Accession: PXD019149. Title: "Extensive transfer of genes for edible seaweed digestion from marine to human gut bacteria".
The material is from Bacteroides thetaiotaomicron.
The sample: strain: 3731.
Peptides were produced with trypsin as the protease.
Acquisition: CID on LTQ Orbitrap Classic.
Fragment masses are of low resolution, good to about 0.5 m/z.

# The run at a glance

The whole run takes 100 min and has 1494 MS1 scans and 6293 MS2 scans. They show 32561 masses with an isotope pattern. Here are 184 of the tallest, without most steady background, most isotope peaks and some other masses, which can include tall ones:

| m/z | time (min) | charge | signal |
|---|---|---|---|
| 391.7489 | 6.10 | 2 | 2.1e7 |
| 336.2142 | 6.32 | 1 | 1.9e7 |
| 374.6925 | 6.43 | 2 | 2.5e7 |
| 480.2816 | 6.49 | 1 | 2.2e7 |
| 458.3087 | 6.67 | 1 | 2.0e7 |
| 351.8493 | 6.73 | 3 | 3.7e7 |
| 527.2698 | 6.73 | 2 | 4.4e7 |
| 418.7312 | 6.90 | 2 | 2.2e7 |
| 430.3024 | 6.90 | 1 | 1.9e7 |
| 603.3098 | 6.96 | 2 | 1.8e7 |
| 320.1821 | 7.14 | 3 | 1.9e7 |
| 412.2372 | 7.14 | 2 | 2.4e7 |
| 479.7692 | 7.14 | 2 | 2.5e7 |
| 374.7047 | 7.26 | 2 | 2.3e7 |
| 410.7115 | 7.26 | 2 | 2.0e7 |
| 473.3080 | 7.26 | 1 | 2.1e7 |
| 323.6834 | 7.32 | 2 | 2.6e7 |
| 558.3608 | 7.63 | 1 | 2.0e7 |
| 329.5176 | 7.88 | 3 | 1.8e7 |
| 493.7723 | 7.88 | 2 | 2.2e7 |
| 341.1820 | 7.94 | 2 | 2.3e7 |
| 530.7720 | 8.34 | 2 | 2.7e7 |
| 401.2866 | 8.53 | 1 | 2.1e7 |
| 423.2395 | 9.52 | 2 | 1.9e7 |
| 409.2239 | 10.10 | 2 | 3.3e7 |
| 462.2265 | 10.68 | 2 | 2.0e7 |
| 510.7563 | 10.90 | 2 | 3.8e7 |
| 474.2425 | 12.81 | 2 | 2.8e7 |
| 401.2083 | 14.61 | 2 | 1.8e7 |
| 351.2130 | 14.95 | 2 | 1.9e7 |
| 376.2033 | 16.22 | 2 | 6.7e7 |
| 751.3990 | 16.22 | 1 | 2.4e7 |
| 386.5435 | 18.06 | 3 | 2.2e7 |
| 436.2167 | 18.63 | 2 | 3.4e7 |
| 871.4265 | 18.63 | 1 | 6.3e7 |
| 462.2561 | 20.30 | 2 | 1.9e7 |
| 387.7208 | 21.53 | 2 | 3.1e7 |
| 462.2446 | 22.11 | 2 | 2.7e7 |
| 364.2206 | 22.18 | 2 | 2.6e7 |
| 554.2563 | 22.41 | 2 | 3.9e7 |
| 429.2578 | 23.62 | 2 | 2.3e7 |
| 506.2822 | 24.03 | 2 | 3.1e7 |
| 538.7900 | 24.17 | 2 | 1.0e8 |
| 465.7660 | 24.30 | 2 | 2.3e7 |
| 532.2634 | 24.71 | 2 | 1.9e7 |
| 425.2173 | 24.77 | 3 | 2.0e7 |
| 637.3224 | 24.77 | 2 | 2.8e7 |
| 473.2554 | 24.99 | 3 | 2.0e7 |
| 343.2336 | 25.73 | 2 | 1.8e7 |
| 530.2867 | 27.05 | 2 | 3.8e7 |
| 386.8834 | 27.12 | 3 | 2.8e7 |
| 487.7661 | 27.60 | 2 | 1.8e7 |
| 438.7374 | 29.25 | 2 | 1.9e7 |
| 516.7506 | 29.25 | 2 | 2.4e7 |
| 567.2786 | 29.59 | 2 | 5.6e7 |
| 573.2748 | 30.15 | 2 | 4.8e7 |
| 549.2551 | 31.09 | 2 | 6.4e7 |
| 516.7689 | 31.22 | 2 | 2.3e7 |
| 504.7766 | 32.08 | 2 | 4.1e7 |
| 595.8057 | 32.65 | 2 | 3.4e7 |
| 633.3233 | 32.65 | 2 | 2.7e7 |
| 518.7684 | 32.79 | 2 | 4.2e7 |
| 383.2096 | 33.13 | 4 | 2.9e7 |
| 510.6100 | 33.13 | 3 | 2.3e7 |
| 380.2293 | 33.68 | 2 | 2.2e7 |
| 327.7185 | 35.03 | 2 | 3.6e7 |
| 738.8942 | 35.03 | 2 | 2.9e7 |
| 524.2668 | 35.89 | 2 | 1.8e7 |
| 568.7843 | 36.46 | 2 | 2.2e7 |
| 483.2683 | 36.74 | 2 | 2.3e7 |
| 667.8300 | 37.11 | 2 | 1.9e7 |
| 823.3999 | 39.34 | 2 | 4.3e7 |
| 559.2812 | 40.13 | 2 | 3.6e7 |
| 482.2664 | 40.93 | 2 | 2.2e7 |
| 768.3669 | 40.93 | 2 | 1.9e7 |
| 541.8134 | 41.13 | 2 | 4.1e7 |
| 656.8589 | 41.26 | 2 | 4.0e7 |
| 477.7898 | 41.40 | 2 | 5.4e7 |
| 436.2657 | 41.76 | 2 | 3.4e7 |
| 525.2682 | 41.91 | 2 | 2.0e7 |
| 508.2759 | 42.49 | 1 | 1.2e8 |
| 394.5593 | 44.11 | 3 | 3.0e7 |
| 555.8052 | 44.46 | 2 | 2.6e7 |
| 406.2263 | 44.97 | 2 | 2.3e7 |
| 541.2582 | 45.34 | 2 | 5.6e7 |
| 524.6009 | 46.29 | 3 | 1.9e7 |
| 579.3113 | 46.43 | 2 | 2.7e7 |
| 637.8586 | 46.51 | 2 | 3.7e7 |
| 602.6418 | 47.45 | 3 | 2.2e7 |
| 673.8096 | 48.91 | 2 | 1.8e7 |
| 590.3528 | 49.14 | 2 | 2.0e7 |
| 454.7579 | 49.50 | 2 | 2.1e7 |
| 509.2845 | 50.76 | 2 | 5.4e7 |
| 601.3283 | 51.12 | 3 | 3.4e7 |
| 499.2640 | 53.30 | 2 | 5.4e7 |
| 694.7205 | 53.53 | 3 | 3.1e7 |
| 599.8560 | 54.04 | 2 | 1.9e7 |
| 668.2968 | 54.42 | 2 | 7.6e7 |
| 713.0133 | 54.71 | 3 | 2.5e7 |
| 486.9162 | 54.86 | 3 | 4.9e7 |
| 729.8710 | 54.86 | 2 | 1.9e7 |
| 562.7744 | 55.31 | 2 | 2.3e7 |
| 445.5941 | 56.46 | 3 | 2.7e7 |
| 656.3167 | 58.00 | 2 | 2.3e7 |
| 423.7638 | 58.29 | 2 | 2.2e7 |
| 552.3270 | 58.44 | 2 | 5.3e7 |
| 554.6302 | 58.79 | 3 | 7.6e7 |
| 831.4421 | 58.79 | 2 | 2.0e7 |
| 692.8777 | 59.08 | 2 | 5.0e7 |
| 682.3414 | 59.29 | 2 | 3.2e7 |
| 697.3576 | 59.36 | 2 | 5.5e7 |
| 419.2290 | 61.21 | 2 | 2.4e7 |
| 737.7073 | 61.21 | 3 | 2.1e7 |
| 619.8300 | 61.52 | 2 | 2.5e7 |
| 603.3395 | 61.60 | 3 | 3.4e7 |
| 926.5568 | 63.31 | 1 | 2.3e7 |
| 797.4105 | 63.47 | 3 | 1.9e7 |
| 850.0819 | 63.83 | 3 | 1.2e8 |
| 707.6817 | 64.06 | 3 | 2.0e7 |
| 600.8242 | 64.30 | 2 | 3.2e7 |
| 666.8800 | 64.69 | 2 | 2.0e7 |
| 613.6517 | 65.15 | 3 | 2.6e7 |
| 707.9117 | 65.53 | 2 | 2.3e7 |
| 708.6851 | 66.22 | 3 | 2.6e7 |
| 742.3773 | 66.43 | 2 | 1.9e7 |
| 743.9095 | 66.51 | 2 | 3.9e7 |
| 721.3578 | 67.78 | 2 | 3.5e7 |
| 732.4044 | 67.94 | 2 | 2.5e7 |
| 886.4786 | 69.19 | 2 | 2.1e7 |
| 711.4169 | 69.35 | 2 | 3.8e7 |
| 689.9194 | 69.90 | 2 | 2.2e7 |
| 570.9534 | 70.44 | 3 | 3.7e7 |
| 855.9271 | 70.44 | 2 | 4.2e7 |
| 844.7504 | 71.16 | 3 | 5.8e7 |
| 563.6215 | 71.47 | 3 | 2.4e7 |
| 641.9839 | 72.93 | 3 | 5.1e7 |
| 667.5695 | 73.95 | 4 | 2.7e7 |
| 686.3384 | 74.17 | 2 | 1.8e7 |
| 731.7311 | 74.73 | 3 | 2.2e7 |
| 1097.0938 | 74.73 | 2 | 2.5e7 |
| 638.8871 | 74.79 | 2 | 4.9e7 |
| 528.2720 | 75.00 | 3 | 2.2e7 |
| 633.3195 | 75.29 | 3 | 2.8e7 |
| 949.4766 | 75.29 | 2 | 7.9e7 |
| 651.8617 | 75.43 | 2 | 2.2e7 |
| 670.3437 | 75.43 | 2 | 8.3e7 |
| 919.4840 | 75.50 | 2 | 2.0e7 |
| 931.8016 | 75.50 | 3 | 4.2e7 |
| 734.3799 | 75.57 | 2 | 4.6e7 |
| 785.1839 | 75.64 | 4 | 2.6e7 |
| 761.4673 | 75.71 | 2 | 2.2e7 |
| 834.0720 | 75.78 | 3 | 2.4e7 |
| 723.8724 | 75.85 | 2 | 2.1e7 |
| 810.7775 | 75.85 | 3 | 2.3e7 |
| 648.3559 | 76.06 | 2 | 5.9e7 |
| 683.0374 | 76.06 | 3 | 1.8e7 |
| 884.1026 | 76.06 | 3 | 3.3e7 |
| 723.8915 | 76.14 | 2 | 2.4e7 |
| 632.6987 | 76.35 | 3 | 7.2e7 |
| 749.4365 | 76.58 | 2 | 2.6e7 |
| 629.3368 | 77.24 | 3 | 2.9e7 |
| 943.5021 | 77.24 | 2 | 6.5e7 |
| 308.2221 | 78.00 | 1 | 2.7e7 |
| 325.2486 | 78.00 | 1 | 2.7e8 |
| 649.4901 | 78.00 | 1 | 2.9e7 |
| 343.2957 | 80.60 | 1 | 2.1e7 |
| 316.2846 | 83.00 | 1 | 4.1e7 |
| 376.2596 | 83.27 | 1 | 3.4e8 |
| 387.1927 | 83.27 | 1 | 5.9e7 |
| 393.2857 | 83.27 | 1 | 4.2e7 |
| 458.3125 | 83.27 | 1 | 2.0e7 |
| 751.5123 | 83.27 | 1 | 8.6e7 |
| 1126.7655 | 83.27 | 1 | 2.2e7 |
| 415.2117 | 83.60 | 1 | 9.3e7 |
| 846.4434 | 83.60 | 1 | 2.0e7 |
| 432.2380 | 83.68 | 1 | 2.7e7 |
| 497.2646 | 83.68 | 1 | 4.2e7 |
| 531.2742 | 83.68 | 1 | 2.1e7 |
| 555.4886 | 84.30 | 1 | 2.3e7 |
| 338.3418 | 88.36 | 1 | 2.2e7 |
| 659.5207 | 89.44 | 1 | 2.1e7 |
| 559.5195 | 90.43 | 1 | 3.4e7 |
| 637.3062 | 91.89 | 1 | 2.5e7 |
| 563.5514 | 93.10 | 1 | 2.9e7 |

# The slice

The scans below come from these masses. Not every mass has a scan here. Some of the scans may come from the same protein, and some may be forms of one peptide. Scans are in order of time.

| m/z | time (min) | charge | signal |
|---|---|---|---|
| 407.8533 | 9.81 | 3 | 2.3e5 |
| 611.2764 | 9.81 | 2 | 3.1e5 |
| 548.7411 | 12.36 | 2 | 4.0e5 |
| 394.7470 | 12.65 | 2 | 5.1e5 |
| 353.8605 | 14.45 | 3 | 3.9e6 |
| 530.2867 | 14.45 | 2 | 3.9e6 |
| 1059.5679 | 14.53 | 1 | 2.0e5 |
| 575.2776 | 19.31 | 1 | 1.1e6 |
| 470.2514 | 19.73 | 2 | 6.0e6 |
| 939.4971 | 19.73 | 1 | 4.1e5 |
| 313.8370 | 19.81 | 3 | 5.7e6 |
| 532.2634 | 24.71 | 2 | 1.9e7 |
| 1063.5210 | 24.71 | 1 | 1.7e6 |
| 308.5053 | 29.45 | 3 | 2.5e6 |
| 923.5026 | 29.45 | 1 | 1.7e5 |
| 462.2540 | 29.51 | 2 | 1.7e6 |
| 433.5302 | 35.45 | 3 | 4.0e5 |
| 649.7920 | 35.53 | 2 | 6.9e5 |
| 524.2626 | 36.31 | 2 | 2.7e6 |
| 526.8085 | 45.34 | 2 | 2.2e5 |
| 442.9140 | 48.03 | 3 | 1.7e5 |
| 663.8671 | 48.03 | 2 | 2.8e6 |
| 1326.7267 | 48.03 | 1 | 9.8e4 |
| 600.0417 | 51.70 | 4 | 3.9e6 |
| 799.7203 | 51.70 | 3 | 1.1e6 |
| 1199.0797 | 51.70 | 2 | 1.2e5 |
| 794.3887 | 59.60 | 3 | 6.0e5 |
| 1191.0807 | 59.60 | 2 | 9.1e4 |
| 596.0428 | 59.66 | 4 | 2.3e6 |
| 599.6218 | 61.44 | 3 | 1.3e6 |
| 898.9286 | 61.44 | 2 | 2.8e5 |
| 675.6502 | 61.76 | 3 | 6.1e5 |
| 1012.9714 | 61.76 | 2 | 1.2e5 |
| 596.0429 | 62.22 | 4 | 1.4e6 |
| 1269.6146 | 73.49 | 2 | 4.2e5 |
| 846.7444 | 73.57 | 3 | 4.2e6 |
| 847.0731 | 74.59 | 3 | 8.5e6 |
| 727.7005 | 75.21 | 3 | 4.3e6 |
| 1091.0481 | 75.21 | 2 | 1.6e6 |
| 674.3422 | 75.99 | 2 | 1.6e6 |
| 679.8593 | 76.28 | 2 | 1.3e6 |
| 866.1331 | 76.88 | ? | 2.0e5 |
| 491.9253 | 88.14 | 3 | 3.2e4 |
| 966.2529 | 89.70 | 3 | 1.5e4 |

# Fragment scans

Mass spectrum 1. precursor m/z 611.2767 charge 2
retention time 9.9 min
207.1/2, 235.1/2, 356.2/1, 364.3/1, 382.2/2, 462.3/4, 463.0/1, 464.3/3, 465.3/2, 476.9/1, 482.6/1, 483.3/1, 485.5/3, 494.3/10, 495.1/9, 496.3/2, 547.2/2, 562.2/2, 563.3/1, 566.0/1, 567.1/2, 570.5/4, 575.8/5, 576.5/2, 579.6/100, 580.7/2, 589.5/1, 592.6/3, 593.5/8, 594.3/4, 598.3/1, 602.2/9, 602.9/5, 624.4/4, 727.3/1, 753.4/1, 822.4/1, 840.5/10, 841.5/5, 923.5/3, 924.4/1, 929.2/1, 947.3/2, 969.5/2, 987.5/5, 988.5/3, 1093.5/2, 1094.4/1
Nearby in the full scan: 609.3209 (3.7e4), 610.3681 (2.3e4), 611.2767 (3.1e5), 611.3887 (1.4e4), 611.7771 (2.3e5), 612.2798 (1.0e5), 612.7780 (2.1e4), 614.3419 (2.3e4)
Marked peaks:
624.4 → y5
840.5 → y7
987.5 → y8
494.3 → y8(2+)
575.8 → y9(2+)
947.3 → b8
485.5 → y8-H2O(2+)
602.2 → parent-H2O(2+)
841.5 → y7 13C
988.5 → y8 13C
Top candidate: AYM[Oxidation]SEEGYKK
Assignment confidence: confident
Could also be: n/a
Protein: Transcription elongation factor GreA (greA, Q8A4N4)

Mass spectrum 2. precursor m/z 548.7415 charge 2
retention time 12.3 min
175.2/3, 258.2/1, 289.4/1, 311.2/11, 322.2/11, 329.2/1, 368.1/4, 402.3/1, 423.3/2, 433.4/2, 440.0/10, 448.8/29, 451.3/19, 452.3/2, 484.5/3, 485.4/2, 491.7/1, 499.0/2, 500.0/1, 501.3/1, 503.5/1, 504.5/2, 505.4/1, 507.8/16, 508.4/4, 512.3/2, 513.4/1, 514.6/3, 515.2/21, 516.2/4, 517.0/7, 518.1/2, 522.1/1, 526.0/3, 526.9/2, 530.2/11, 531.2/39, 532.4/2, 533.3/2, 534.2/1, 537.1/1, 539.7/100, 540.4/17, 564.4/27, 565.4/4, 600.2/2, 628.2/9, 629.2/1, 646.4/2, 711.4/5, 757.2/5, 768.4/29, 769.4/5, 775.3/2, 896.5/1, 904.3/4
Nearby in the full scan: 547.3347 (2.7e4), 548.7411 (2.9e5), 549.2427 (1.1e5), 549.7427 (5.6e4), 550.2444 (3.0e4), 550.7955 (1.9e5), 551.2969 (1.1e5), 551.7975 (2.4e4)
Marked peaks:
175.2 → y1
322.2 → y2
451.3 → y3
564.4 → y4
711.4 → y5
768.4 → y6
448.8 → y7(2+)
484.5 → y8(2+)
533.3 → b5
440.0 → y7-H2O(2+)
311.2 → b3-H2O
368.1 → b4-H2O
515.2 → b5-H2O
628.2 → b6-H2O
757.2 → b7-H2O
904.3 → b8-H2O
539.7 → parent-H2O(2+)
452.3 → y3 13C
565.4 → y4 13C
769.4 → y6 13C
Top candidate: EAQGM[Oxidation]LEM[Oxidation]R
Assignment confidence: confident
Could also be: n/a
Protein: Transcription elongation factor GreA (greA, Q8A4N4)

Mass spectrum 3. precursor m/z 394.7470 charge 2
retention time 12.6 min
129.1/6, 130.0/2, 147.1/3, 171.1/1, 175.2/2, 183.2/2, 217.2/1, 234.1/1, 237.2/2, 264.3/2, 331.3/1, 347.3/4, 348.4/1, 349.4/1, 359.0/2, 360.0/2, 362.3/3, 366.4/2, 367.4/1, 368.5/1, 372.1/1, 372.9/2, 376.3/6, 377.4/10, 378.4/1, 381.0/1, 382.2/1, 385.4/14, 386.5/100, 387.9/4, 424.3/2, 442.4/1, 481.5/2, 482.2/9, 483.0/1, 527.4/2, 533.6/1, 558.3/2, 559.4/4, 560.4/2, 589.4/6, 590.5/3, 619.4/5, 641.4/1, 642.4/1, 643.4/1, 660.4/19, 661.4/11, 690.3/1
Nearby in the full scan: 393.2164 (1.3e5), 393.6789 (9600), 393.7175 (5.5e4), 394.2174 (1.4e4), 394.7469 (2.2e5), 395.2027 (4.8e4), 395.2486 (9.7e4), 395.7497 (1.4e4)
Marked peaks:
147.1 → y1
347.3 → y3
589.4 → y5
660.4 → y6
129.1 → y1-H2O
527.4 → a5
385.4 → parent-H2O(2+)
590.5 → y5 13C
Top candidate: KAIELSK
Assignment confidence: likely
Could also be: n/a
Protein: Cytidine/deoxycytidylate deaminase (guaD, A0A0P0FBN9), if the peptide is right

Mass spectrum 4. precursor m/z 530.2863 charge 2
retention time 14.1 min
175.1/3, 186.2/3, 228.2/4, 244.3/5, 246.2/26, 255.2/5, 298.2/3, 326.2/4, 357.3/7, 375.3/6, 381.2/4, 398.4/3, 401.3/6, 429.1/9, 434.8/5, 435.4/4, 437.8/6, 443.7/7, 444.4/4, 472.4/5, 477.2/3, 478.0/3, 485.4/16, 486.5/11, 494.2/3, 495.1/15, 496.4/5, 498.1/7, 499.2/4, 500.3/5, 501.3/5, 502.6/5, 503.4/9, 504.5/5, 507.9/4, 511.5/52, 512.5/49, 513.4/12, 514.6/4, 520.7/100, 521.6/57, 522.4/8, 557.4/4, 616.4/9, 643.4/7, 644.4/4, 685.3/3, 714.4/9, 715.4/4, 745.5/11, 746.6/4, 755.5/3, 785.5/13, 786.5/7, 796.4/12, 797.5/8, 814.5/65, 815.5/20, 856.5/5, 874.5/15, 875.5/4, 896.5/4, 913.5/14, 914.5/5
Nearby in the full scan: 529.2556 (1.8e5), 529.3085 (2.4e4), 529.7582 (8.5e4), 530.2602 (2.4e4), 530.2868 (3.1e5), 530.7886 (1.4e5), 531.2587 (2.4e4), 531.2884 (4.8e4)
Marked peaks:
246.2 → y2
375.3 → y3
503.4 → y4
616.4 → y5
745.5 → y6
874.5 → y7
437.8 → y7(2+)
495.1 → y8(2+)
186.2 → b2
557.4 → b5
685.3 → b6
814.5 → b7
913.5 → b8
228.2 → y2-H2O
357.3 → y3-H2O
485.4 → y4-H2O
856.5 → y7-H2O
298.2 → b3-NH3
796.4 → b7-H2O
896.5 → b8-NH3
746.6 → y6 13C
815.5 → b7 13C
875.5 → y7 13C
914.5 → b8 13C
Top candidate: ANEELKEVK
Assignment confidence: confident
Could also be: n/a
Protein: N5-carboxyaminoimidazole ribonucleotide mutase (purE, A0A679HST8)

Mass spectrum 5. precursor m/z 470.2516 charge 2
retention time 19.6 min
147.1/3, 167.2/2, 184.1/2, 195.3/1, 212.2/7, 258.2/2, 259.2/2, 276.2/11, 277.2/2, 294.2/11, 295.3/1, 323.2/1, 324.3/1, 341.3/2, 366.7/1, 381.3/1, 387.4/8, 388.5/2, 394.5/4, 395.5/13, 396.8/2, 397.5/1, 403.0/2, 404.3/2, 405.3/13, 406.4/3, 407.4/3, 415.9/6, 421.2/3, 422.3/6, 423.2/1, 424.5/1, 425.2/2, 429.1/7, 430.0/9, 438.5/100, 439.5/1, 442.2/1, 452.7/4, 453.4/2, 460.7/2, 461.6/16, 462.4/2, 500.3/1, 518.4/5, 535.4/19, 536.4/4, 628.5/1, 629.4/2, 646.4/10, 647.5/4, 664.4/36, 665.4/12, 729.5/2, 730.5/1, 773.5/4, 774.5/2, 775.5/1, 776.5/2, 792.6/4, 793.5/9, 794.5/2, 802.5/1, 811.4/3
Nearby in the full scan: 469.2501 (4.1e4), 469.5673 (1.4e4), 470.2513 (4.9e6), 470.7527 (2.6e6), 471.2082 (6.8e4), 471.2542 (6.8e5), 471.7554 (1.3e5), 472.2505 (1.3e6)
Marked peaks:
147.1 → y1
294.2 → y2
422.3 → y3
535.4 → y4
664.4 → y5
792.6 → y6
276.2 → b2
405.3 → b3
646.4 → b5
793.5 → b6
404.3 → y3-H2O
258.2 → b2-H2O
629.4 → b5-NH3
461.6 → parent-H2O(2+)
406.4 → b3 13C
423.2 → y3 13C
536.4 → y4 13C
647.5 → b5 13C
665.4 → y5 13C
794.5 → b6 13C
Top candidate: M[Oxidation]KEIQFK
Assignment confidence: confident
Could also be: n/a
Protein: Type VI secretion system needle protein Hcp (GAO51_12115, A0A6I0N8T8)

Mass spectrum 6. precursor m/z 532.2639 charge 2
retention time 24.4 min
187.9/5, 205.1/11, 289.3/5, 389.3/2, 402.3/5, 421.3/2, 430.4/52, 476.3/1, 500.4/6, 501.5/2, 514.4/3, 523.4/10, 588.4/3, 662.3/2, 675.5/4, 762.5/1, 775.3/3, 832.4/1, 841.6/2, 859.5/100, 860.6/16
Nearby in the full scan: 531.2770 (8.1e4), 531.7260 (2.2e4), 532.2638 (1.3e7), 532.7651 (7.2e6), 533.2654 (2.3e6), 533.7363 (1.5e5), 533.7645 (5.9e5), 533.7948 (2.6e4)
Marked peaks:
289.3 → y3
402.3 → y4
588.4 → y6
675.5 → y7
762.5 → y8
859.5 → y9
430.4 → y9(2+)
205.1 → b2
389.3 → b4
476.3 → b5
662.3 → b7
775.3 → b8
832.4 → b9
841.6 → y9-H2O
523.4 → parent-H2O(2+)
860.6 → y9 13C
Top candidate: GM[Oxidation]PSSSVLGGR
Assignment confidence: confident
Could also be: n/a
Protein: Type VI secretion system needle protein Hcp (GAO51_12115, A0A6I0N8T8)

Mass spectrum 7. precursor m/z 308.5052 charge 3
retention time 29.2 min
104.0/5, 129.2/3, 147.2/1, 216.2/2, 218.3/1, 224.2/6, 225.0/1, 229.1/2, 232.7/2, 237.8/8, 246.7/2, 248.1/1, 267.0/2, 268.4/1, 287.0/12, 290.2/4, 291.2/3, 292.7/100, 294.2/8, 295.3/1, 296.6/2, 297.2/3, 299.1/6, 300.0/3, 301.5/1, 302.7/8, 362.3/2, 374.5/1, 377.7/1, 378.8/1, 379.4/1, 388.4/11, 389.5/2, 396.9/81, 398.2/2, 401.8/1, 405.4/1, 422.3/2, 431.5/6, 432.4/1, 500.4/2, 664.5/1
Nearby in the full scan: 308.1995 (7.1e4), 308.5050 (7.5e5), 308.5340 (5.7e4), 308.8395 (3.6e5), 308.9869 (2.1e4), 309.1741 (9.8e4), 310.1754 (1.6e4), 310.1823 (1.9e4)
Marked peaks:
294.2 → y2
396.9 → y6(2+)
129.2 → y1-H2O
302.7 → parent-H2O(3+)
Top candidate: MKEIQFK
Assignment confidence: confident
Could also be: n/a
Protein: Type VI secretion system needle protein Hcp (GAO51_12115, A0A6I0N8T8)

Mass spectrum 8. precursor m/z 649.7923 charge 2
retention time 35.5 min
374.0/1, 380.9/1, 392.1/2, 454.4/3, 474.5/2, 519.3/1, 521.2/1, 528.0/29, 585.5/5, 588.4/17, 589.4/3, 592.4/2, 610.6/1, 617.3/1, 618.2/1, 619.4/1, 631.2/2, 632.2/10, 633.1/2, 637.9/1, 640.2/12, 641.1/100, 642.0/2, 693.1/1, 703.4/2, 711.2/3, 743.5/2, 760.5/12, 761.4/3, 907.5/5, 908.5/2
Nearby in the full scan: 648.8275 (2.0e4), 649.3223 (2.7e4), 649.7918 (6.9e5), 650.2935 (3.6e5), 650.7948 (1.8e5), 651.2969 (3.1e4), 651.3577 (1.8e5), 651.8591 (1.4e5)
Marked peaks:
588.4 → y6
760.5 → y8
907.5 → y9
454.4 → y9(2+)
528.0 → y10(2+)
585.5 → y11(2+)
711.2 → b6
743.5 → y8-NH3
641.1 → parent-H2O(2+)
589.4 → y6 13C
761.4 → y8 13C
908.5 → y9 13C
Top candidate: EDFFGDNGGGKR
Assignment confidence: confident
Could also be: n/a
Protein: Porin family protein (DW011_22290, A0A173TQS5)

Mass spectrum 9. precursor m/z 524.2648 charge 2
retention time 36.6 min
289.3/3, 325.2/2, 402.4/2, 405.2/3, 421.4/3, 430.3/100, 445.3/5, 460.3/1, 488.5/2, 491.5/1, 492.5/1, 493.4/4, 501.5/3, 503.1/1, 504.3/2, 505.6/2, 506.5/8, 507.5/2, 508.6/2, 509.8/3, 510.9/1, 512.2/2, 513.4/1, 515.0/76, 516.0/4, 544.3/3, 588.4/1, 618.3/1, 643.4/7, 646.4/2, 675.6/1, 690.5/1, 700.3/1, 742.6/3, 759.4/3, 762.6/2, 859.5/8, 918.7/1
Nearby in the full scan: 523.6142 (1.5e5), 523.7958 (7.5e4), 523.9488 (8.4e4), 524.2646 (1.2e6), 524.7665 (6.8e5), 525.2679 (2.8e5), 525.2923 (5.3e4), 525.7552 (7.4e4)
Against scan 6, this peptide measures about 16.00 Da lighter. The peaks in common include scan 6's y3, y4, y8, y9 and y9(2+). Shifted by that mass: that scan's b7 to 646.4, b8 to 759.4.
Marked peaks:
289.3 → y3
402.4 → y4
501.5 → y5
762.6 → y8
859.5 → y9
430.3 → y9(2+)
646.4 → b7
759.4 → b8
421.4 → y9-H2O(2+)
515.0 → parent-H2O(2+)
Top candidate: GMPSSSVLGGR
Assignment confidence: confident
Could also be: n/a
Protein: Type VI secretion system needle protein Hcp (GAO51_12115, A0A6I0N8T8)

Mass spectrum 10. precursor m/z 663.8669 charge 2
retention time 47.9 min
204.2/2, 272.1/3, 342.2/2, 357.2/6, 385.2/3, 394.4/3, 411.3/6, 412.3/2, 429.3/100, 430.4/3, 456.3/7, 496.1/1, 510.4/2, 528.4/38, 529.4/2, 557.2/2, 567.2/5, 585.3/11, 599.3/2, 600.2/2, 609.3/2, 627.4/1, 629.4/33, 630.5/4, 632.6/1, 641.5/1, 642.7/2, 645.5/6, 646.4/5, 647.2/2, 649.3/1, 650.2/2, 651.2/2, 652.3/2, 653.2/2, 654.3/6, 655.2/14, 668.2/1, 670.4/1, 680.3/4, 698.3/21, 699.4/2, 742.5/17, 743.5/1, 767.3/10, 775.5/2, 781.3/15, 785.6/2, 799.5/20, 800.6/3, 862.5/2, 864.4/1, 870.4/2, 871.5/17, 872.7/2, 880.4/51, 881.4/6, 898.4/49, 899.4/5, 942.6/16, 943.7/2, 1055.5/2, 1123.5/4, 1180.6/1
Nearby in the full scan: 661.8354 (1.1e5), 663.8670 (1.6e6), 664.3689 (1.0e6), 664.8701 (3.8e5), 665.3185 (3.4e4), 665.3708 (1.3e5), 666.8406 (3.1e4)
Marked peaks:
204.2 → y2
429.3 → y4
528.4 → y5
629.4 → y6
742.5 → y7
871.5 → y8
942.6 → y9
272.1 → b3
385.2 → b4
456.3 → b5
585.3 → b6
698.3 → b7
799.5 → b8
898.4 → b9
1123.5 → b11
1180.6 → b12
411.3 → y4-H2O
567.2 → b6-H2O
680.3 → b7-H2O
781.3 → b8-H2O
357.2 → a4
655.2 → parent-H2O(2+)
430.4 → y4 13C
529.4 → y5 13C
630.5 → y6 13C
699.4 → b7 13C
743.5 → y7 13C
800.6 → b8 13C
872.7 → y8 13C
899.4 → b9 13C
943.7 → y9 13C
Top candidate: VGDIAEITVPQGK
Assignment confidence: confident
Could also be: n/a
Protein: Transcription elongation factor GreA (greA, Q8A4N4)

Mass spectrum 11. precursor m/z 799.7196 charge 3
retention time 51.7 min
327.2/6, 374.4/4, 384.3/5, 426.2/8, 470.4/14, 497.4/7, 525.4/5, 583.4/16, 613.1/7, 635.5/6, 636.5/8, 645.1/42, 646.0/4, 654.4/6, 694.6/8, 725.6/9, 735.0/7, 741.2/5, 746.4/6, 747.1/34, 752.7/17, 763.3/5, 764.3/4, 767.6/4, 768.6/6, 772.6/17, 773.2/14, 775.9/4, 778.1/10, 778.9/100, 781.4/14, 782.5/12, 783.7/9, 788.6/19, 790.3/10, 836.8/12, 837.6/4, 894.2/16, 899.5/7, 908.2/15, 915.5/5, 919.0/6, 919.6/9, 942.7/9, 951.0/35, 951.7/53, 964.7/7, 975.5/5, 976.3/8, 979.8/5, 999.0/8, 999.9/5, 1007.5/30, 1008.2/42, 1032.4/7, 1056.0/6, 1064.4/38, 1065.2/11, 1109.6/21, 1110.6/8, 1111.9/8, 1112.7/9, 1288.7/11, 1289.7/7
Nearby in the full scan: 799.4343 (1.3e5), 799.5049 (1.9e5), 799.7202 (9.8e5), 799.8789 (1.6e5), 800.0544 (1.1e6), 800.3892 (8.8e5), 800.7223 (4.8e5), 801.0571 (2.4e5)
Marked peaks:
470.4 → y4
583.4 → y5
654.4 → y6
768.6 → y7
915.5 → y8
1288.7 → y11
645.1 → y11(2+)
694.6 → y12(2+)
763.3 → y13(2+)
836.8 → y14(2+)
894.2 → y15(2+)
951.0 → y16(2+)
1007.5 → y17(2+)
1064.4 → y18(2+)
752.7 → y19(3+)
384.3 → b4
497.4 → b5
1109.6 → b10
908.2 → b16(2+)
964.7 → b17(2+)
1008.2 → b18(2+)
1110.6 → b10 13C
1289.7 → y11 13C
Top candidate: AAQLLNDM[Oxidation]HVPFEM[Oxidation]NALSAHR
Assignment confidence: confident
Could also be: n/a
Protein: N5-carboxyaminoimidazole ribonucleotide mutase (purE, A0A679HST8)

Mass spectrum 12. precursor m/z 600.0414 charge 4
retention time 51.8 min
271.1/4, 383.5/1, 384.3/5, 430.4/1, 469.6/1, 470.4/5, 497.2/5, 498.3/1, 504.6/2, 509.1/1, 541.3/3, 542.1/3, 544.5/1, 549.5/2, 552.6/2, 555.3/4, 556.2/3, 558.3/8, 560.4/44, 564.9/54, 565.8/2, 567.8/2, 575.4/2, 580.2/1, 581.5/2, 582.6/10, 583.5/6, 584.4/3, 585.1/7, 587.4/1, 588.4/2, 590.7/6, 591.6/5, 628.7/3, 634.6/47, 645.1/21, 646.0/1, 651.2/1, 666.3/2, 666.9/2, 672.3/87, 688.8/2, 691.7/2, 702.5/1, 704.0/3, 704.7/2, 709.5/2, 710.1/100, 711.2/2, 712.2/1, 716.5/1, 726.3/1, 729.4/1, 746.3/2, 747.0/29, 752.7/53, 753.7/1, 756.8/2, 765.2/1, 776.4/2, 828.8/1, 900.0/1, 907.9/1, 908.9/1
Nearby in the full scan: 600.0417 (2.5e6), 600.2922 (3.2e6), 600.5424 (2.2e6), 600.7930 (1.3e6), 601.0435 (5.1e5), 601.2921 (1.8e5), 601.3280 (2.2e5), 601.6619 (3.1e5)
The same neutral mass as scan 11, at another charge and at about the same time. The peaks in common include that scan's b4, b5, y4, y11(2+) and y19(3+).
Marked peaks:
470.4 → y4
645.1 → y11(2+)
558.3 → y14(3+)
634.6 → y16(3+)
672.3 → y17(3+)
710.1 → y18(3+)
752.7 → y19(3+)
271.1 → b3
384.3 → b4
497.2 → b5
555.3 → b10(2+)
498.3 → b5 13C
Top candidate: AAQLLNDM[Oxidation]HVPFEM[Oxidation]NALSAHR
Assignment confidence: confident
Could also be: n/a
Protein: N5-carboxyaminoimidazole ribonucleotide mutase (purE, A0A679HST8)

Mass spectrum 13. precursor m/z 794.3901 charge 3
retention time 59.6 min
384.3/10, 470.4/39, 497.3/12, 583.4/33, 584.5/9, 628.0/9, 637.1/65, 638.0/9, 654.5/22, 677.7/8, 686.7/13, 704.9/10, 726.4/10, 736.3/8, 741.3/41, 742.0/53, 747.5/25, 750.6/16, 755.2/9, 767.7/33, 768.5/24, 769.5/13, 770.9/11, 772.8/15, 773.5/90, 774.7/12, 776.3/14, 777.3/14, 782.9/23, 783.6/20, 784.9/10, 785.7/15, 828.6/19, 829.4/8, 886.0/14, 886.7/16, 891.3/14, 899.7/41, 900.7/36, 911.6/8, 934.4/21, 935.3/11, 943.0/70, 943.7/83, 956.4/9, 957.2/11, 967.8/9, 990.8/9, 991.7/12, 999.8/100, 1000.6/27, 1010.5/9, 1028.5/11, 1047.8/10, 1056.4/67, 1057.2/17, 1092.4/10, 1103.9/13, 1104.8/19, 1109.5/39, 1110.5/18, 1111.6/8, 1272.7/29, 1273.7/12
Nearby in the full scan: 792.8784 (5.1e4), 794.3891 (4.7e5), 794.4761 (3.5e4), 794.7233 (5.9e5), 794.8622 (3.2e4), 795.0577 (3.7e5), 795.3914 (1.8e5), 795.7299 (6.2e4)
Compared with scan 12, the neutral mass is about 15.99 Da lighter. Recurring here: that scan's b4, b5 and y4. Moved by the same mass, divided by the ion's charge: that scan's y11(2+) to 637.1.
Marked peaks:
470.4 → y4
583.4 → y5
654.5 → y6
768.5 → y7
1028.5 → y9
1272.7 → y11
637.1 → y11(2+)
686.7 → y12(2+)
755.2 → y13(2+)
828.6 → y14(2+)
886.0 → y15(2+)
943.0 → y16(2+)
999.8 → y17(2+)
1056.4 → y18(2+)
384.3 → b4
497.3 → b5
1109.5 → b10
742.0 → b13(2+)
677.7 → b12(2+) or y12-H2O(2+)
899.7 → b16(2+) or y8
1010.5 → b9 or y9-H2O
584.5 → y5 13C
769.5 → y7 13C
1110.5 → b10 13C
1273.7 → y11 13C
Top candidate: AAQLLNDM[Oxidation]HVPFEMNALSAHR
Assignment confidence: confident
Could also be: n/a
Protein: N5-carboxyaminoimidazole ribonucleotide mutase (purE, A0A679HST8)

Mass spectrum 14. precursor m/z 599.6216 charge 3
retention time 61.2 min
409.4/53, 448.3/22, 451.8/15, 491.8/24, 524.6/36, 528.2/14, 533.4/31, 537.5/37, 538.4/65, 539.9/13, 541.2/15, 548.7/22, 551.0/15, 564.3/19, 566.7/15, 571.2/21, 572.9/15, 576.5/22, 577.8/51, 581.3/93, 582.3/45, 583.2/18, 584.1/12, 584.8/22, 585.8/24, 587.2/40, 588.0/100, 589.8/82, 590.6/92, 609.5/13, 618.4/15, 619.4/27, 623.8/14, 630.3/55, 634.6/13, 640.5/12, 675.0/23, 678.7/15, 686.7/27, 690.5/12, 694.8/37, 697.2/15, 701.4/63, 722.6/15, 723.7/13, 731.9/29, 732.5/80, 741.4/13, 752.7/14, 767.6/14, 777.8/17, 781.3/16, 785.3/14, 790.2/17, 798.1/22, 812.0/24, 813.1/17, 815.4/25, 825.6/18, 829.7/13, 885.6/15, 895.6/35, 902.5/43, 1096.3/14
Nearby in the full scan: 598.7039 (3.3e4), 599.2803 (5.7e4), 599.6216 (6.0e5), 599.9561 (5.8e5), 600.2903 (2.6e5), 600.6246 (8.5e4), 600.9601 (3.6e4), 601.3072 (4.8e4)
Marked peaks:
409.4 → y3
538.4 → y4
701.4 → y5
815.4 → y6
902.5 → y7
451.8 → y7(2+)
533.4 → y8(2+)
589.8 → y9(2+)
697.2 → y11(2+)
619.4 → b5
732.5 → b6
895.6 → b7
448.3 → b7(2+)
491.8 → b8(2+)
630.3 → b10(2+)
694.8 → b11(2+)
812.0 → b13(2+)
Top candidate: KEFDVLYSNYEFSR
Assignment confidence: confident
Could also be: n/a
Protein: Type VI secretion system needle protein Hcp (GAO51_12115, A0A6I0N8T8)

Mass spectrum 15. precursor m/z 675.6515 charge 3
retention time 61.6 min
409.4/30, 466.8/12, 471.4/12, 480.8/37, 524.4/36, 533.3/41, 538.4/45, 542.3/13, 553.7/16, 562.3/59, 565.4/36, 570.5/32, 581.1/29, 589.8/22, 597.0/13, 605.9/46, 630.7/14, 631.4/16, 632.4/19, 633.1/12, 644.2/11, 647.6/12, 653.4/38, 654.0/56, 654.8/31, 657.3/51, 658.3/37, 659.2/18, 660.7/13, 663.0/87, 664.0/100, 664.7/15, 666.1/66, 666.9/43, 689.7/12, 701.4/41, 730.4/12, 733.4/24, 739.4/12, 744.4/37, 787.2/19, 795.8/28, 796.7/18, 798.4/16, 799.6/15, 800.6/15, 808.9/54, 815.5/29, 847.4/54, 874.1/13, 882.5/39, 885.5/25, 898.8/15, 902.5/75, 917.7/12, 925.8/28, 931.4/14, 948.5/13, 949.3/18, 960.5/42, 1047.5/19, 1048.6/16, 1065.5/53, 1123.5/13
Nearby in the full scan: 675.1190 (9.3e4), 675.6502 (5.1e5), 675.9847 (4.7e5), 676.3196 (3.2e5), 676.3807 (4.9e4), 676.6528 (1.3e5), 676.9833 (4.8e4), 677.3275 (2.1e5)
Against scan 14, this peptide measures about 228.09 Da heavier. Shared peaks include scan 14's y3, y4, y5, y6, y7, y8(2+) and y9(2+). Moved by the same mass, divided by the ion's charge: that scan's b5 to 847.4 (b7 here), b6 to 960.5 (b8 here), b7 to 1123.5 (b9 here), b7(2+) to 562.3 (b9(2+) here), b8(2+) to 605.9 (b10(2+) here).
Marked peaks:
409.4 → y3
538.4 → y4
701.4 → y5
815.5 → y6
902.5 → y7
1065.5 → y8
533.3 → y8(2+)
589.8 → y9(2+)
847.4 → b7
960.5 → b8
480.8 → b8(2+)
1123.5 → b9
562.3 → b9(2+)
605.9 → b10(2+)
663.0 → b11(2+)
744.4 → b12(2+)
808.9 → b13(2+)
882.5 → b14(2+)
798.4 → y6-NH3
885.5 → y7-NH3
730.4 → b6-H2O
597.0 → b10-H2O(2+)
Top candidate: NNKEFDVLYSNYEFSR
Assignment confidence: confident
Could also be: n/a
Protein: Type VI secretion system needle protein Hcp (GAO51_12115, A0A6I0N8T8)

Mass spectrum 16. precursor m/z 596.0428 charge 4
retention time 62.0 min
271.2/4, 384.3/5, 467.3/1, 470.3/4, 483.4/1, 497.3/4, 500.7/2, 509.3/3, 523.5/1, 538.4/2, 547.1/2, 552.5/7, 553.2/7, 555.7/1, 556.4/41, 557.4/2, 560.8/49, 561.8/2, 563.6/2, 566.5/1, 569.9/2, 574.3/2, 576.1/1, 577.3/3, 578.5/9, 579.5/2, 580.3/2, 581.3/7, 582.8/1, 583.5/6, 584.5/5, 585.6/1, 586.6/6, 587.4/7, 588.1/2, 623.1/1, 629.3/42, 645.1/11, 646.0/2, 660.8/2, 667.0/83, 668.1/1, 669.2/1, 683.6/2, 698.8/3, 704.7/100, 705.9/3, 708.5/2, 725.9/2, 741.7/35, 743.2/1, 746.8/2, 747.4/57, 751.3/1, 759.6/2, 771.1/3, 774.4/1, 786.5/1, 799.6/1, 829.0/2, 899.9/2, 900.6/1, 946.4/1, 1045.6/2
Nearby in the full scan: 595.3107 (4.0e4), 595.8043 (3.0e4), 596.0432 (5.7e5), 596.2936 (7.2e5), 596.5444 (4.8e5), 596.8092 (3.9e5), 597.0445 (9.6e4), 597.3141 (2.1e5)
Same neutral mass as scan 13, in a different charge state, but 2 min later. A modification may sit on another residue here, which would move the fragments between the two sites. Recurring here: that scan's b4, b5 and y4.
Marked peaks:
470.3 → y4
645.1 → y11(2+)
629.3 → y16(3+)
667.0 → y17(3+)
704.7 → y18(3+)
747.4 → y19(3+)
271.2 → b3
384.3 → b4
497.3 → b5
Top candidate: AAQLLNDMHVPFEM[Oxidation]NALSAHR
Assignment confidence: possible
Could also be: AAQLLNDM[Oxidation]HVPFEMNALSAHR (possible)
Same sequence; the site is what is uncertain.
Protein: N5-carboxyaminoimidazole ribonucleotide mutase (purE, A0A679HST8)

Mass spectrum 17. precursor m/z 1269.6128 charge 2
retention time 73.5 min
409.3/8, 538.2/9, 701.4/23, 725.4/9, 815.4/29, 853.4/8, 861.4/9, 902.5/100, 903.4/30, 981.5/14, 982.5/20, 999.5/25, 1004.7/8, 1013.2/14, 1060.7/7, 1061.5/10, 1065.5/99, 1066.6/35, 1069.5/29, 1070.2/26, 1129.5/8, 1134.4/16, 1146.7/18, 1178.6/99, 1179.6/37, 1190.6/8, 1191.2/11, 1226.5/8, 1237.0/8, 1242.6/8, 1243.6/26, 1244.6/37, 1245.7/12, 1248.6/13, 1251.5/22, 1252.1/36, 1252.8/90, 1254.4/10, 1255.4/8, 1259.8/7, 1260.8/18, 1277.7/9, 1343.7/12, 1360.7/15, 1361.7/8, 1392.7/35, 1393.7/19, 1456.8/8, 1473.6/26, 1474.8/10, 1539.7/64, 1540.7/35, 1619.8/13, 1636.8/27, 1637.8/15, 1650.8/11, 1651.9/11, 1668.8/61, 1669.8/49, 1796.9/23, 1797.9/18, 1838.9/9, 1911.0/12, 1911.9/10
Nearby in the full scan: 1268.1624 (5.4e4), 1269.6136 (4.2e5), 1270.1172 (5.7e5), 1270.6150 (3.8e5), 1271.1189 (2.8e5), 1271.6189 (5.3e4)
Relative to scan 15, the neutral mass is about 513.28 Da heavier. Recurring here: that scan's y3, y4, y5, y6, y7 and y8. Moved by the same mass: that scan's b7 to 1360.7 (b12 here), b8 to 1473.6 (b13 here), b9 to 1636.8 (b14 here).
Marked peaks:
409.3 → y3
538.2 → y4
701.4 → y5
815.4 → y6
902.5 → y7
1065.5 → y8
1178.6 → y9
1277.7 → y10
1392.7 → y11
1539.7 → y12
1668.8 → y13
1796.9 → y14
1911.0 → y15
1013.2 → y16(2+)
1069.5 → y17(2+)
1134.4 → y18(2+)
1190.6 → y19(2+)
999.5 → b9
1146.7 → b10
1360.7 → b12
1473.6 → b13
1636.8 → b14
1259.8 → y10-H2O
1650.8 → y13-H2O
1060.7 → y17-H2O(2+)
725.4 → b7-NH3
853.4 → b8-NH3
981.5 → b9-H2O
982.5 → b9-NH3
1129.5 → b10-NH3
1243.6 → b11-H2O
1244.6 → b11-NH3
1343.7 → b12-NH3
1456.8 → b13-NH3
1619.8 → b14-NH3
1260.8 → parent-H2O(2+)
903.4 → y7 13C
1066.6 → y8 13C
1179.6 → y9 13C
1245.7 → b11-NH3 13C
1361.7 → b12 13C
1393.7 → y11 13C
1474.8 → b13 13C
1540.7 → y12 13C
1637.8 → b14 13C
1651.9 → y13-H2O 13C
1669.8 → y13 13C
1797.9 → y14 13C
1911.9 → y15 13C
Top candidate: ASLELNNKEFDVLYSNYEFSR
Assignment confidence: confident
Could also be: n/a
Protein: Type VI secretion system needle protein Hcp (GAO51_12115, A0A6I0N8T8)

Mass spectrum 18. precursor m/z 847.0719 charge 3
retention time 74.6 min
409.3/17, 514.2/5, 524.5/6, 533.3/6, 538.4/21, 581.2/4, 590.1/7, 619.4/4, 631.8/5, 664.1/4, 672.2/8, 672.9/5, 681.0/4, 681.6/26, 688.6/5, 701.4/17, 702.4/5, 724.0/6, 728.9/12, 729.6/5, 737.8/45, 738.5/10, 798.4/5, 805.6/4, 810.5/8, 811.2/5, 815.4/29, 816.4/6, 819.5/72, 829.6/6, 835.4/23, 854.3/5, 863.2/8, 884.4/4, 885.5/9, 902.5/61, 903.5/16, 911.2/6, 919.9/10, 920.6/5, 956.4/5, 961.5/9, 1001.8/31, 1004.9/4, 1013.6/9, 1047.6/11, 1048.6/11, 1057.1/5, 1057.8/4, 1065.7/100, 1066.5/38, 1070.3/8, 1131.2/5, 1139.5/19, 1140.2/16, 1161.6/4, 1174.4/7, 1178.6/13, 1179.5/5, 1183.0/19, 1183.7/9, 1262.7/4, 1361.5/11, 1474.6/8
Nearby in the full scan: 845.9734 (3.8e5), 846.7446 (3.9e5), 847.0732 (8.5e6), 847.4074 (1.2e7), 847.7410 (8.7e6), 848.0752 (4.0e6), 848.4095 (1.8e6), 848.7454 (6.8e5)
Compared with scan 17, the neutral mass is about 0.98 Da heavier. The peaks in common include scan 17's y3, y4, y5, y6, y7, y8, y9 and y16(2+).
Marked peaks:
409.3 → y3
538.4 → y4
701.4 → y5
815.4 → y6
902.5 → y7
1065.7 → y8
533.3 → y8(2+)
1178.6 → y9
835.4 → y13(2+)
1013.6 → y16(2+)
1070.3 → y17(2+)
1262.7 → b11
631.8 → b11(2+)
681.6 → b12(2+)
737.8 → b13(2+)
819.5 → b14(2+)
863.2 → b15(2+)
919.9 → b16(2+)
1001.8 → b17(2+)
1139.5 → b19(2+)
798.4 → y6-NH3
884.4 → y7-H2O
885.5 → y7-NH3
1047.6 → y8-H2O
1048.6 → y8-NH3
1161.6 → y9-NH3
728.9 → b13-H2O(2+)
810.5 → b14-H2O(2+)
911.2 → b16-H2O(2+)
1057.1 → b18-H2O(2+)
702.4 → y5 13C
816.4 → y6 13C
903.5 → y7 13C
1066.5 → y8 13C
1179.5 → y9 13C
Top candidate: ASLELNN[Deamidated]KEFDVLYSNYEFSR
Assignment confidence: possible
Could also be: ASLELN[Deamidated]NKEFDVLYSNYEFSR (unlikely)
Same sequence; the site is what is uncertain.
Protein: Type VI secretion system needle protein Hcp (GAO51_12115, A0A6I0N8T8)

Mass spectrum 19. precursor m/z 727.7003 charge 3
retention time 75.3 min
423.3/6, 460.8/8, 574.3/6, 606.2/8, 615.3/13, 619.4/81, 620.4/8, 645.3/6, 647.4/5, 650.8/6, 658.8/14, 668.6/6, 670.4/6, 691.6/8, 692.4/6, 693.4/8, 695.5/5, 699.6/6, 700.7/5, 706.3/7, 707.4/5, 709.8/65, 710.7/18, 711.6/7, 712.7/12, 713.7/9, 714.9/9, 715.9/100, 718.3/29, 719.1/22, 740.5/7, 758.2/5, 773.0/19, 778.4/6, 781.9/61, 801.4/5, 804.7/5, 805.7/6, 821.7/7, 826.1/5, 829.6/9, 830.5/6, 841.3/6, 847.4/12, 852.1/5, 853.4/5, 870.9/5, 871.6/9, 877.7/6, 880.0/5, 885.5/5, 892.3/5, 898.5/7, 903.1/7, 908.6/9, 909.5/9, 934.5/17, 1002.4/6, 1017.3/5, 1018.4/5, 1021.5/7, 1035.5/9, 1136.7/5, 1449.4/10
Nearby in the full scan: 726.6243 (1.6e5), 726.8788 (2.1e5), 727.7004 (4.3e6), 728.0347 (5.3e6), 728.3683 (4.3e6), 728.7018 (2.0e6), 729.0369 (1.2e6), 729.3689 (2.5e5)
Marked peaks:
423.3 → y3
619.4 → y5
847.4 → y7
934.5 → y8
1035.5 → y9
712.7 → y13(2+)
645.3 → b6
871.6 → b8
781.9 → b15(2+)
880.0 → b17(2+)
740.5 → b7-H2O
615.3 → b12-H2O(2+)
658.8 → b13-H2O(2+)
773.0 → b15-H2O(2+)
620.4 → y5 13C
Top candidate: M[Oxidation]TPIVSIIMGSTSDLPVM[Oxidation]EK
Assignment confidence: confident
Could also be: n/a
Protein: N5-carboxyaminoimidazole ribonucleotide mutase (purE, A0A679HST8)

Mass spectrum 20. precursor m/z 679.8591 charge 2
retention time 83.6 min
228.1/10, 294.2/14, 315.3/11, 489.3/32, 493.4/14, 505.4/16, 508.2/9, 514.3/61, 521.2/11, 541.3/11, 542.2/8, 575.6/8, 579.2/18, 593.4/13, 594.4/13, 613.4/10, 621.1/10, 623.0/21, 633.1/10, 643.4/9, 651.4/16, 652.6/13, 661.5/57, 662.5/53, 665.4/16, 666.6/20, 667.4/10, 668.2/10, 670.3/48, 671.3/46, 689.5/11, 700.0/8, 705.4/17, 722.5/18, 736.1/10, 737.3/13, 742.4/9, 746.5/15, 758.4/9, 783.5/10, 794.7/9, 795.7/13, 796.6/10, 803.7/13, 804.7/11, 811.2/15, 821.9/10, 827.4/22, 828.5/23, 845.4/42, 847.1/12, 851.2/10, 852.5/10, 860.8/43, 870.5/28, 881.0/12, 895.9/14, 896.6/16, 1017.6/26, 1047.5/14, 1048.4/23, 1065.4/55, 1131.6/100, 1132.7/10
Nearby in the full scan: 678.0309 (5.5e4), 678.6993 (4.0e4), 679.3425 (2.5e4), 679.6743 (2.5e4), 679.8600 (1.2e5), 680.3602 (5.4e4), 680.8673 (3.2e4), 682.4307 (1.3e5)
Marked peaks:
294.2 → y2
514.3 → y4
613.4 → y5
670.3 → y6
783.5 → y7
870.5 → y8
1017.6 → y9
1131.6 → y10
623.0 → y11(2+)
228.1 → b2
489.3 → b4
746.5 → b7
845.4 → b8
1065.4 → b10
827.4 → b8-H2O
828.5 → b8-NH3
1047.5 → b10-H2O
1132.7 → y10 13C
Top candidate: NINFSIGVGYKF
Assignment confidence: confident
Could also be: n/a
Protein: Porin family protein (DW011_22290, A0A173TQS5)

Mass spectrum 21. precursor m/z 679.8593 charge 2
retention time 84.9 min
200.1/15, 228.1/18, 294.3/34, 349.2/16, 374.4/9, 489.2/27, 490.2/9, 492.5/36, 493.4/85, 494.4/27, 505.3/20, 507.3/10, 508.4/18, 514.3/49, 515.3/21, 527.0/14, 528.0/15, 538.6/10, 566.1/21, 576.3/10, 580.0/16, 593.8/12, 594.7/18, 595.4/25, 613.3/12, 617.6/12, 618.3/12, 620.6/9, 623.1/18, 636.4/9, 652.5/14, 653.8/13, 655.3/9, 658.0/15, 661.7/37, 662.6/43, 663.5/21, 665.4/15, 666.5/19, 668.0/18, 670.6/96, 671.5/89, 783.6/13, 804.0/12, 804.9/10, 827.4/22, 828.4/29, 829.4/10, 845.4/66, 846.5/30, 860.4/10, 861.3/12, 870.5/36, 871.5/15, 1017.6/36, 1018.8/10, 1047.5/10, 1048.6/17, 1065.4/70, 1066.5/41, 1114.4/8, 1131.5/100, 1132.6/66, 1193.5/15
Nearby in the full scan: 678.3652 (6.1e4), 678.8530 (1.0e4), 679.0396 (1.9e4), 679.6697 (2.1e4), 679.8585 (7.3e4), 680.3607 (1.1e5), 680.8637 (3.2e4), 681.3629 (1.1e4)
Same precursor as scan 20. Recurring here: scan 20's y2, y4, y5, y7, y8, y9, y10 and y11(2+).
Marked peaks:
294.3 → y2
514.3 → y4
613.3 → y5
783.6 → y7
870.5 → y8
1017.6 → y9
1131.5 → y10
623.1 → y11(2+)
228.1 → b2
489.2 → b4
576.3 → b5
845.4 → b8
1065.4 → b10
1193.5 → b11
827.4 → b8-H2O
828.4 → b8-NH3
1047.5 → b10-H2O
1048.6 → b10-NH3
200.1 → a2
490.2 → b4 13C
515.3 → y4 13C
829.4 → b8-NH3 13C
846.5 → b8 13C
871.5 → y8 13C
1018.8 → y9 13C
1066.5 → b10 13C
1132.6 → y10 13C
Top candidate: NINFSIGVGYKF
Assignment confidence: confident
Could also be: n/a
Protein: Porin family protein (DW011_22290, A0A173TQS5)

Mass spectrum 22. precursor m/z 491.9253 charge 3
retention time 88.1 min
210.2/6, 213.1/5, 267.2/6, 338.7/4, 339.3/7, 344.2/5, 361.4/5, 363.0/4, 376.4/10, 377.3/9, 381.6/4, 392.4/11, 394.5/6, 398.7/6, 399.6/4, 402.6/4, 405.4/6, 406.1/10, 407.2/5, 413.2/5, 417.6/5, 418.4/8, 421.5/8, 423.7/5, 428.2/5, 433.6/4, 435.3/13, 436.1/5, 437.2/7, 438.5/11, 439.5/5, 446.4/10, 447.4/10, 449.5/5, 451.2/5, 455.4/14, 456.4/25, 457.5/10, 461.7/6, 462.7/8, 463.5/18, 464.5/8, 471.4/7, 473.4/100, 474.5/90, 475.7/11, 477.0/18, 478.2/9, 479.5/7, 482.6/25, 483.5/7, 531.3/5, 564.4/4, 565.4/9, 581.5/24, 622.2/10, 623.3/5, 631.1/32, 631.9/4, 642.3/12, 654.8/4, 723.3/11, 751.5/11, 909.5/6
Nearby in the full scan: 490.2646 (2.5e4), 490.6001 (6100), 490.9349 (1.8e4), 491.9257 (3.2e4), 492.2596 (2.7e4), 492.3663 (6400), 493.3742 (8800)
Marked peaks:
361.4 → y3
418.4 → y4
565.4 → y5
751.5 → y7
622.2 → b5
723.3 → b6
909.5 → b8
455.4 → b8(2+)
344.2 → y3-NH3
581.5 → y11-H2O(2+)
446.4 → b8-H2O(2+)
267.2 → a2
376.4 → y7(2+) or b3-H2O
623.3 → b5 13C
Top candidate: FFVDLTGEFGLTK
Assignment confidence: probable
Could also be: n/a
Protein: Porin family protein (DW011_22290, A0A173TQS5)

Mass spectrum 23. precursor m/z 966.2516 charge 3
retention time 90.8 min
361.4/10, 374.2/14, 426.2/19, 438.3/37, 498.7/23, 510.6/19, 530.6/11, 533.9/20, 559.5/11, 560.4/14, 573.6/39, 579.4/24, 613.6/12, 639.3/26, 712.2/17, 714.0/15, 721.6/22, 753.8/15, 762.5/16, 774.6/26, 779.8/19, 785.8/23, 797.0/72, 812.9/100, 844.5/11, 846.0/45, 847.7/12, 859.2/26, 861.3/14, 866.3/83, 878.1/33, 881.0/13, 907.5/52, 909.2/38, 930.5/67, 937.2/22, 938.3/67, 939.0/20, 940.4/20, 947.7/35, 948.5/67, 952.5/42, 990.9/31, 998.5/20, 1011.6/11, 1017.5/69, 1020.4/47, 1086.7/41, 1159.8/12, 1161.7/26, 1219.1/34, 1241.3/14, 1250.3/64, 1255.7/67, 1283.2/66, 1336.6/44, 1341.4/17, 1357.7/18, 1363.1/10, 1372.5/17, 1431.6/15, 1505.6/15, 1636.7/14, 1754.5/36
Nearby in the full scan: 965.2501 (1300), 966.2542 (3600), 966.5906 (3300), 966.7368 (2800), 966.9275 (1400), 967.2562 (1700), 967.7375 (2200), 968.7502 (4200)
Marked peaks: no assignments
Top candidate: no peptide assigned

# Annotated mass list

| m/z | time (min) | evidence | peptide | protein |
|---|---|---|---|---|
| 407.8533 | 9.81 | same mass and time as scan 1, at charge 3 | AYM[Oxidation]SEEGYKK | greA |
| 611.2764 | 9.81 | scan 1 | AYM[Oxidation]SEEGYKK | greA |
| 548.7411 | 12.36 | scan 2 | EAQGM[Oxidation]LEM[Oxidation]R | greA |
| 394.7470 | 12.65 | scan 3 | KAIELSK (uncertain) | guaD, if the peptide is right |
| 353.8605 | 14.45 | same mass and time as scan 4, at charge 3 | ANEELKEVK | purE |
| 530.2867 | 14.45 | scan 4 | ANEELKEVK | purE |
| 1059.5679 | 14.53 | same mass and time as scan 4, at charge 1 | ANEELKEVK | purE |
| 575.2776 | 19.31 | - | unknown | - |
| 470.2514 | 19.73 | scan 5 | M[Oxidation]KEIQFK | Type VI secretion system needle protein Hcp (A0A6I0N8T8) |
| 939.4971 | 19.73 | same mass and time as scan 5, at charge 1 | M[Oxidation]KEIQFK | Type VI secretion system needle protein Hcp (A0A6I0N8T8) |
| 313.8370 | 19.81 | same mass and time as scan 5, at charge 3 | M[Oxidation]KEIQFK | Type VI secretion system needle protein Hcp (A0A6I0N8T8) |
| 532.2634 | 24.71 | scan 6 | GM[Oxidation]PSSSVLGGR | Type VI secretion system needle protein Hcp (A0A6I0N8T8) |
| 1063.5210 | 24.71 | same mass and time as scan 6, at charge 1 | GM[Oxidation]PSSSVLGGR | Type VI secretion system needle protein Hcp (A0A6I0N8T8) |
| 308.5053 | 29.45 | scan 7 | MKEIQFK | Type VI secretion system needle protein Hcp (A0A6I0N8T8) |
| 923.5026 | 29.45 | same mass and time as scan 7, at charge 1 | MKEIQFK | Type VI secretion system needle protein Hcp (A0A6I0N8T8) |
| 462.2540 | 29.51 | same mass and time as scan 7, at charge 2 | MKEIQFK | Type VI secretion system needle protein Hcp (A0A6I0N8T8) |
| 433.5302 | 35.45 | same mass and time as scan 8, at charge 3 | EDFFGDNGGGKR | Porin family protein (A0A173TQS5) |
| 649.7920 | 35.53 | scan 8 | EDFFGDNGGGKR | Porin family protein (A0A173TQS5) |
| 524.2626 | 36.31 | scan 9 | GMPSSSVLGGR | Type VI secretion system needle protein Hcp (A0A6I0N8T8) |
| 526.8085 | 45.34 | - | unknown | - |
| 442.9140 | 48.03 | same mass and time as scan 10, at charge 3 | VGDIAEITVPQGK | greA |
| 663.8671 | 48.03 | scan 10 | VGDIAEITVPQGK | greA |
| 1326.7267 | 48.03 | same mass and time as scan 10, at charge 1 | VGDIAEITVPQGK | greA |
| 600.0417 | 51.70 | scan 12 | AAQLLNDM[Oxidation]HVPFEM[Oxidation]NALSAHR | purE |
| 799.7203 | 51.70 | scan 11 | AAQLLNDM[Oxidation]HVPFEM[Oxidation]NALSAHR | purE |
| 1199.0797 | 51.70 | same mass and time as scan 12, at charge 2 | AAQLLNDM[Oxidation]HVPFEM[Oxidation]NALSAHR | purE |
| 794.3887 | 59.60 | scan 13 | AAQLLNDM[Oxidation]HVPFEMNALSAHR | purE |
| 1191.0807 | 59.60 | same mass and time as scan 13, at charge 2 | AAQLLNDM[Oxidation]HVPFEMNALSAHR | purE |
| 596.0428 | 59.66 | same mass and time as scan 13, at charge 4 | AAQLLNDM[Oxidation]HVPFEMNALSAHR | purE |
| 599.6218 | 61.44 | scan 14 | KEFDVLYSNYEFSR | Type VI secretion system needle protein Hcp (A0A6I0N8T8) |
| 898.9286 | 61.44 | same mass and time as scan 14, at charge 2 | KEFDVLYSNYEFSR | Type VI secretion system needle protein Hcp (A0A6I0N8T8) |
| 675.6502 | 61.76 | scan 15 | NNKEFDVLYSNYEFSR | Type VI secretion system needle protein Hcp (A0A6I0N8T8) |
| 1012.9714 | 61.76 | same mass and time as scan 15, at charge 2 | NNKEFDVLYSNYEFSR | Type VI secretion system needle protein Hcp (A0A6I0N8T8) |
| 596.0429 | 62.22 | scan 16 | AAQLLNDMHVPFEM[Oxidation]NALSAHR (site uncertain) | purE |
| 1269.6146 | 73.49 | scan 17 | ASLELNNKEFDVLYSNYEFSR | Type VI secretion system needle protein Hcp (A0A6I0N8T8) |
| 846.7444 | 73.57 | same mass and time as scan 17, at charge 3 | ASLELNNKEFDVLYSNYEFSR | Type VI secretion system needle protein Hcp (A0A6I0N8T8) |
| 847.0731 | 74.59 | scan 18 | ASLELNN[Deamidated]KEFDVLYSNYEFSR (site uncertain) | Type VI secretion system needle protein Hcp (A0A6I0N8T8) |
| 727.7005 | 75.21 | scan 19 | M[Oxidation]TPIVSIIMGSTSDLPVM[Oxidation]EK | purE |
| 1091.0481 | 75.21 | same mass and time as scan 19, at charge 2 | M[Oxidation]TPIVSIIMGSTSDLPVM[Oxidation]EK | purE |
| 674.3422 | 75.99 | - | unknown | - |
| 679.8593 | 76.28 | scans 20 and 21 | NINFSIGVGYKF | Porin family protein (A0A173TQS5) |
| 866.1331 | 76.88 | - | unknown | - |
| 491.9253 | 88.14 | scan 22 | FFVDLTGEFGLTK | Porin family protein (A0A173TQS5) |
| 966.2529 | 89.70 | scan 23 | unknown | - |

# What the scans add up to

- Scans 1, 2 and 10: 3 peptides of Transcription elongation factor GreA (greA, Q8A4N4). These scans cover residues 2-11, 51-59 and 132-144 of its 154 residues.
- Scans 4, 11, 12, 13, 16 and 19: 3 peptides of N5-carboxyaminoimidazole ribonucleotide mutase (purE, A0A679HST8). These scans cover residues 3-43 and 157-165 of its 171 residues.
- Scans 5, 6, 7, 9, 14, 15, 17 and 18: 5 peptides of Type VI secretion system needle protein Hcp (GAO51_12115, A0A6I0N8T8). These scans cover residues 5-25, 31-41 and 81-87 of its 131 residues.
- Scans 8, 20, 21 and 22: 3 peptides of Porin family protein (DW011_22290, A0A173TQS5). These scans cover residues 126-137, 153-165 and 175-186 of its 186 residues.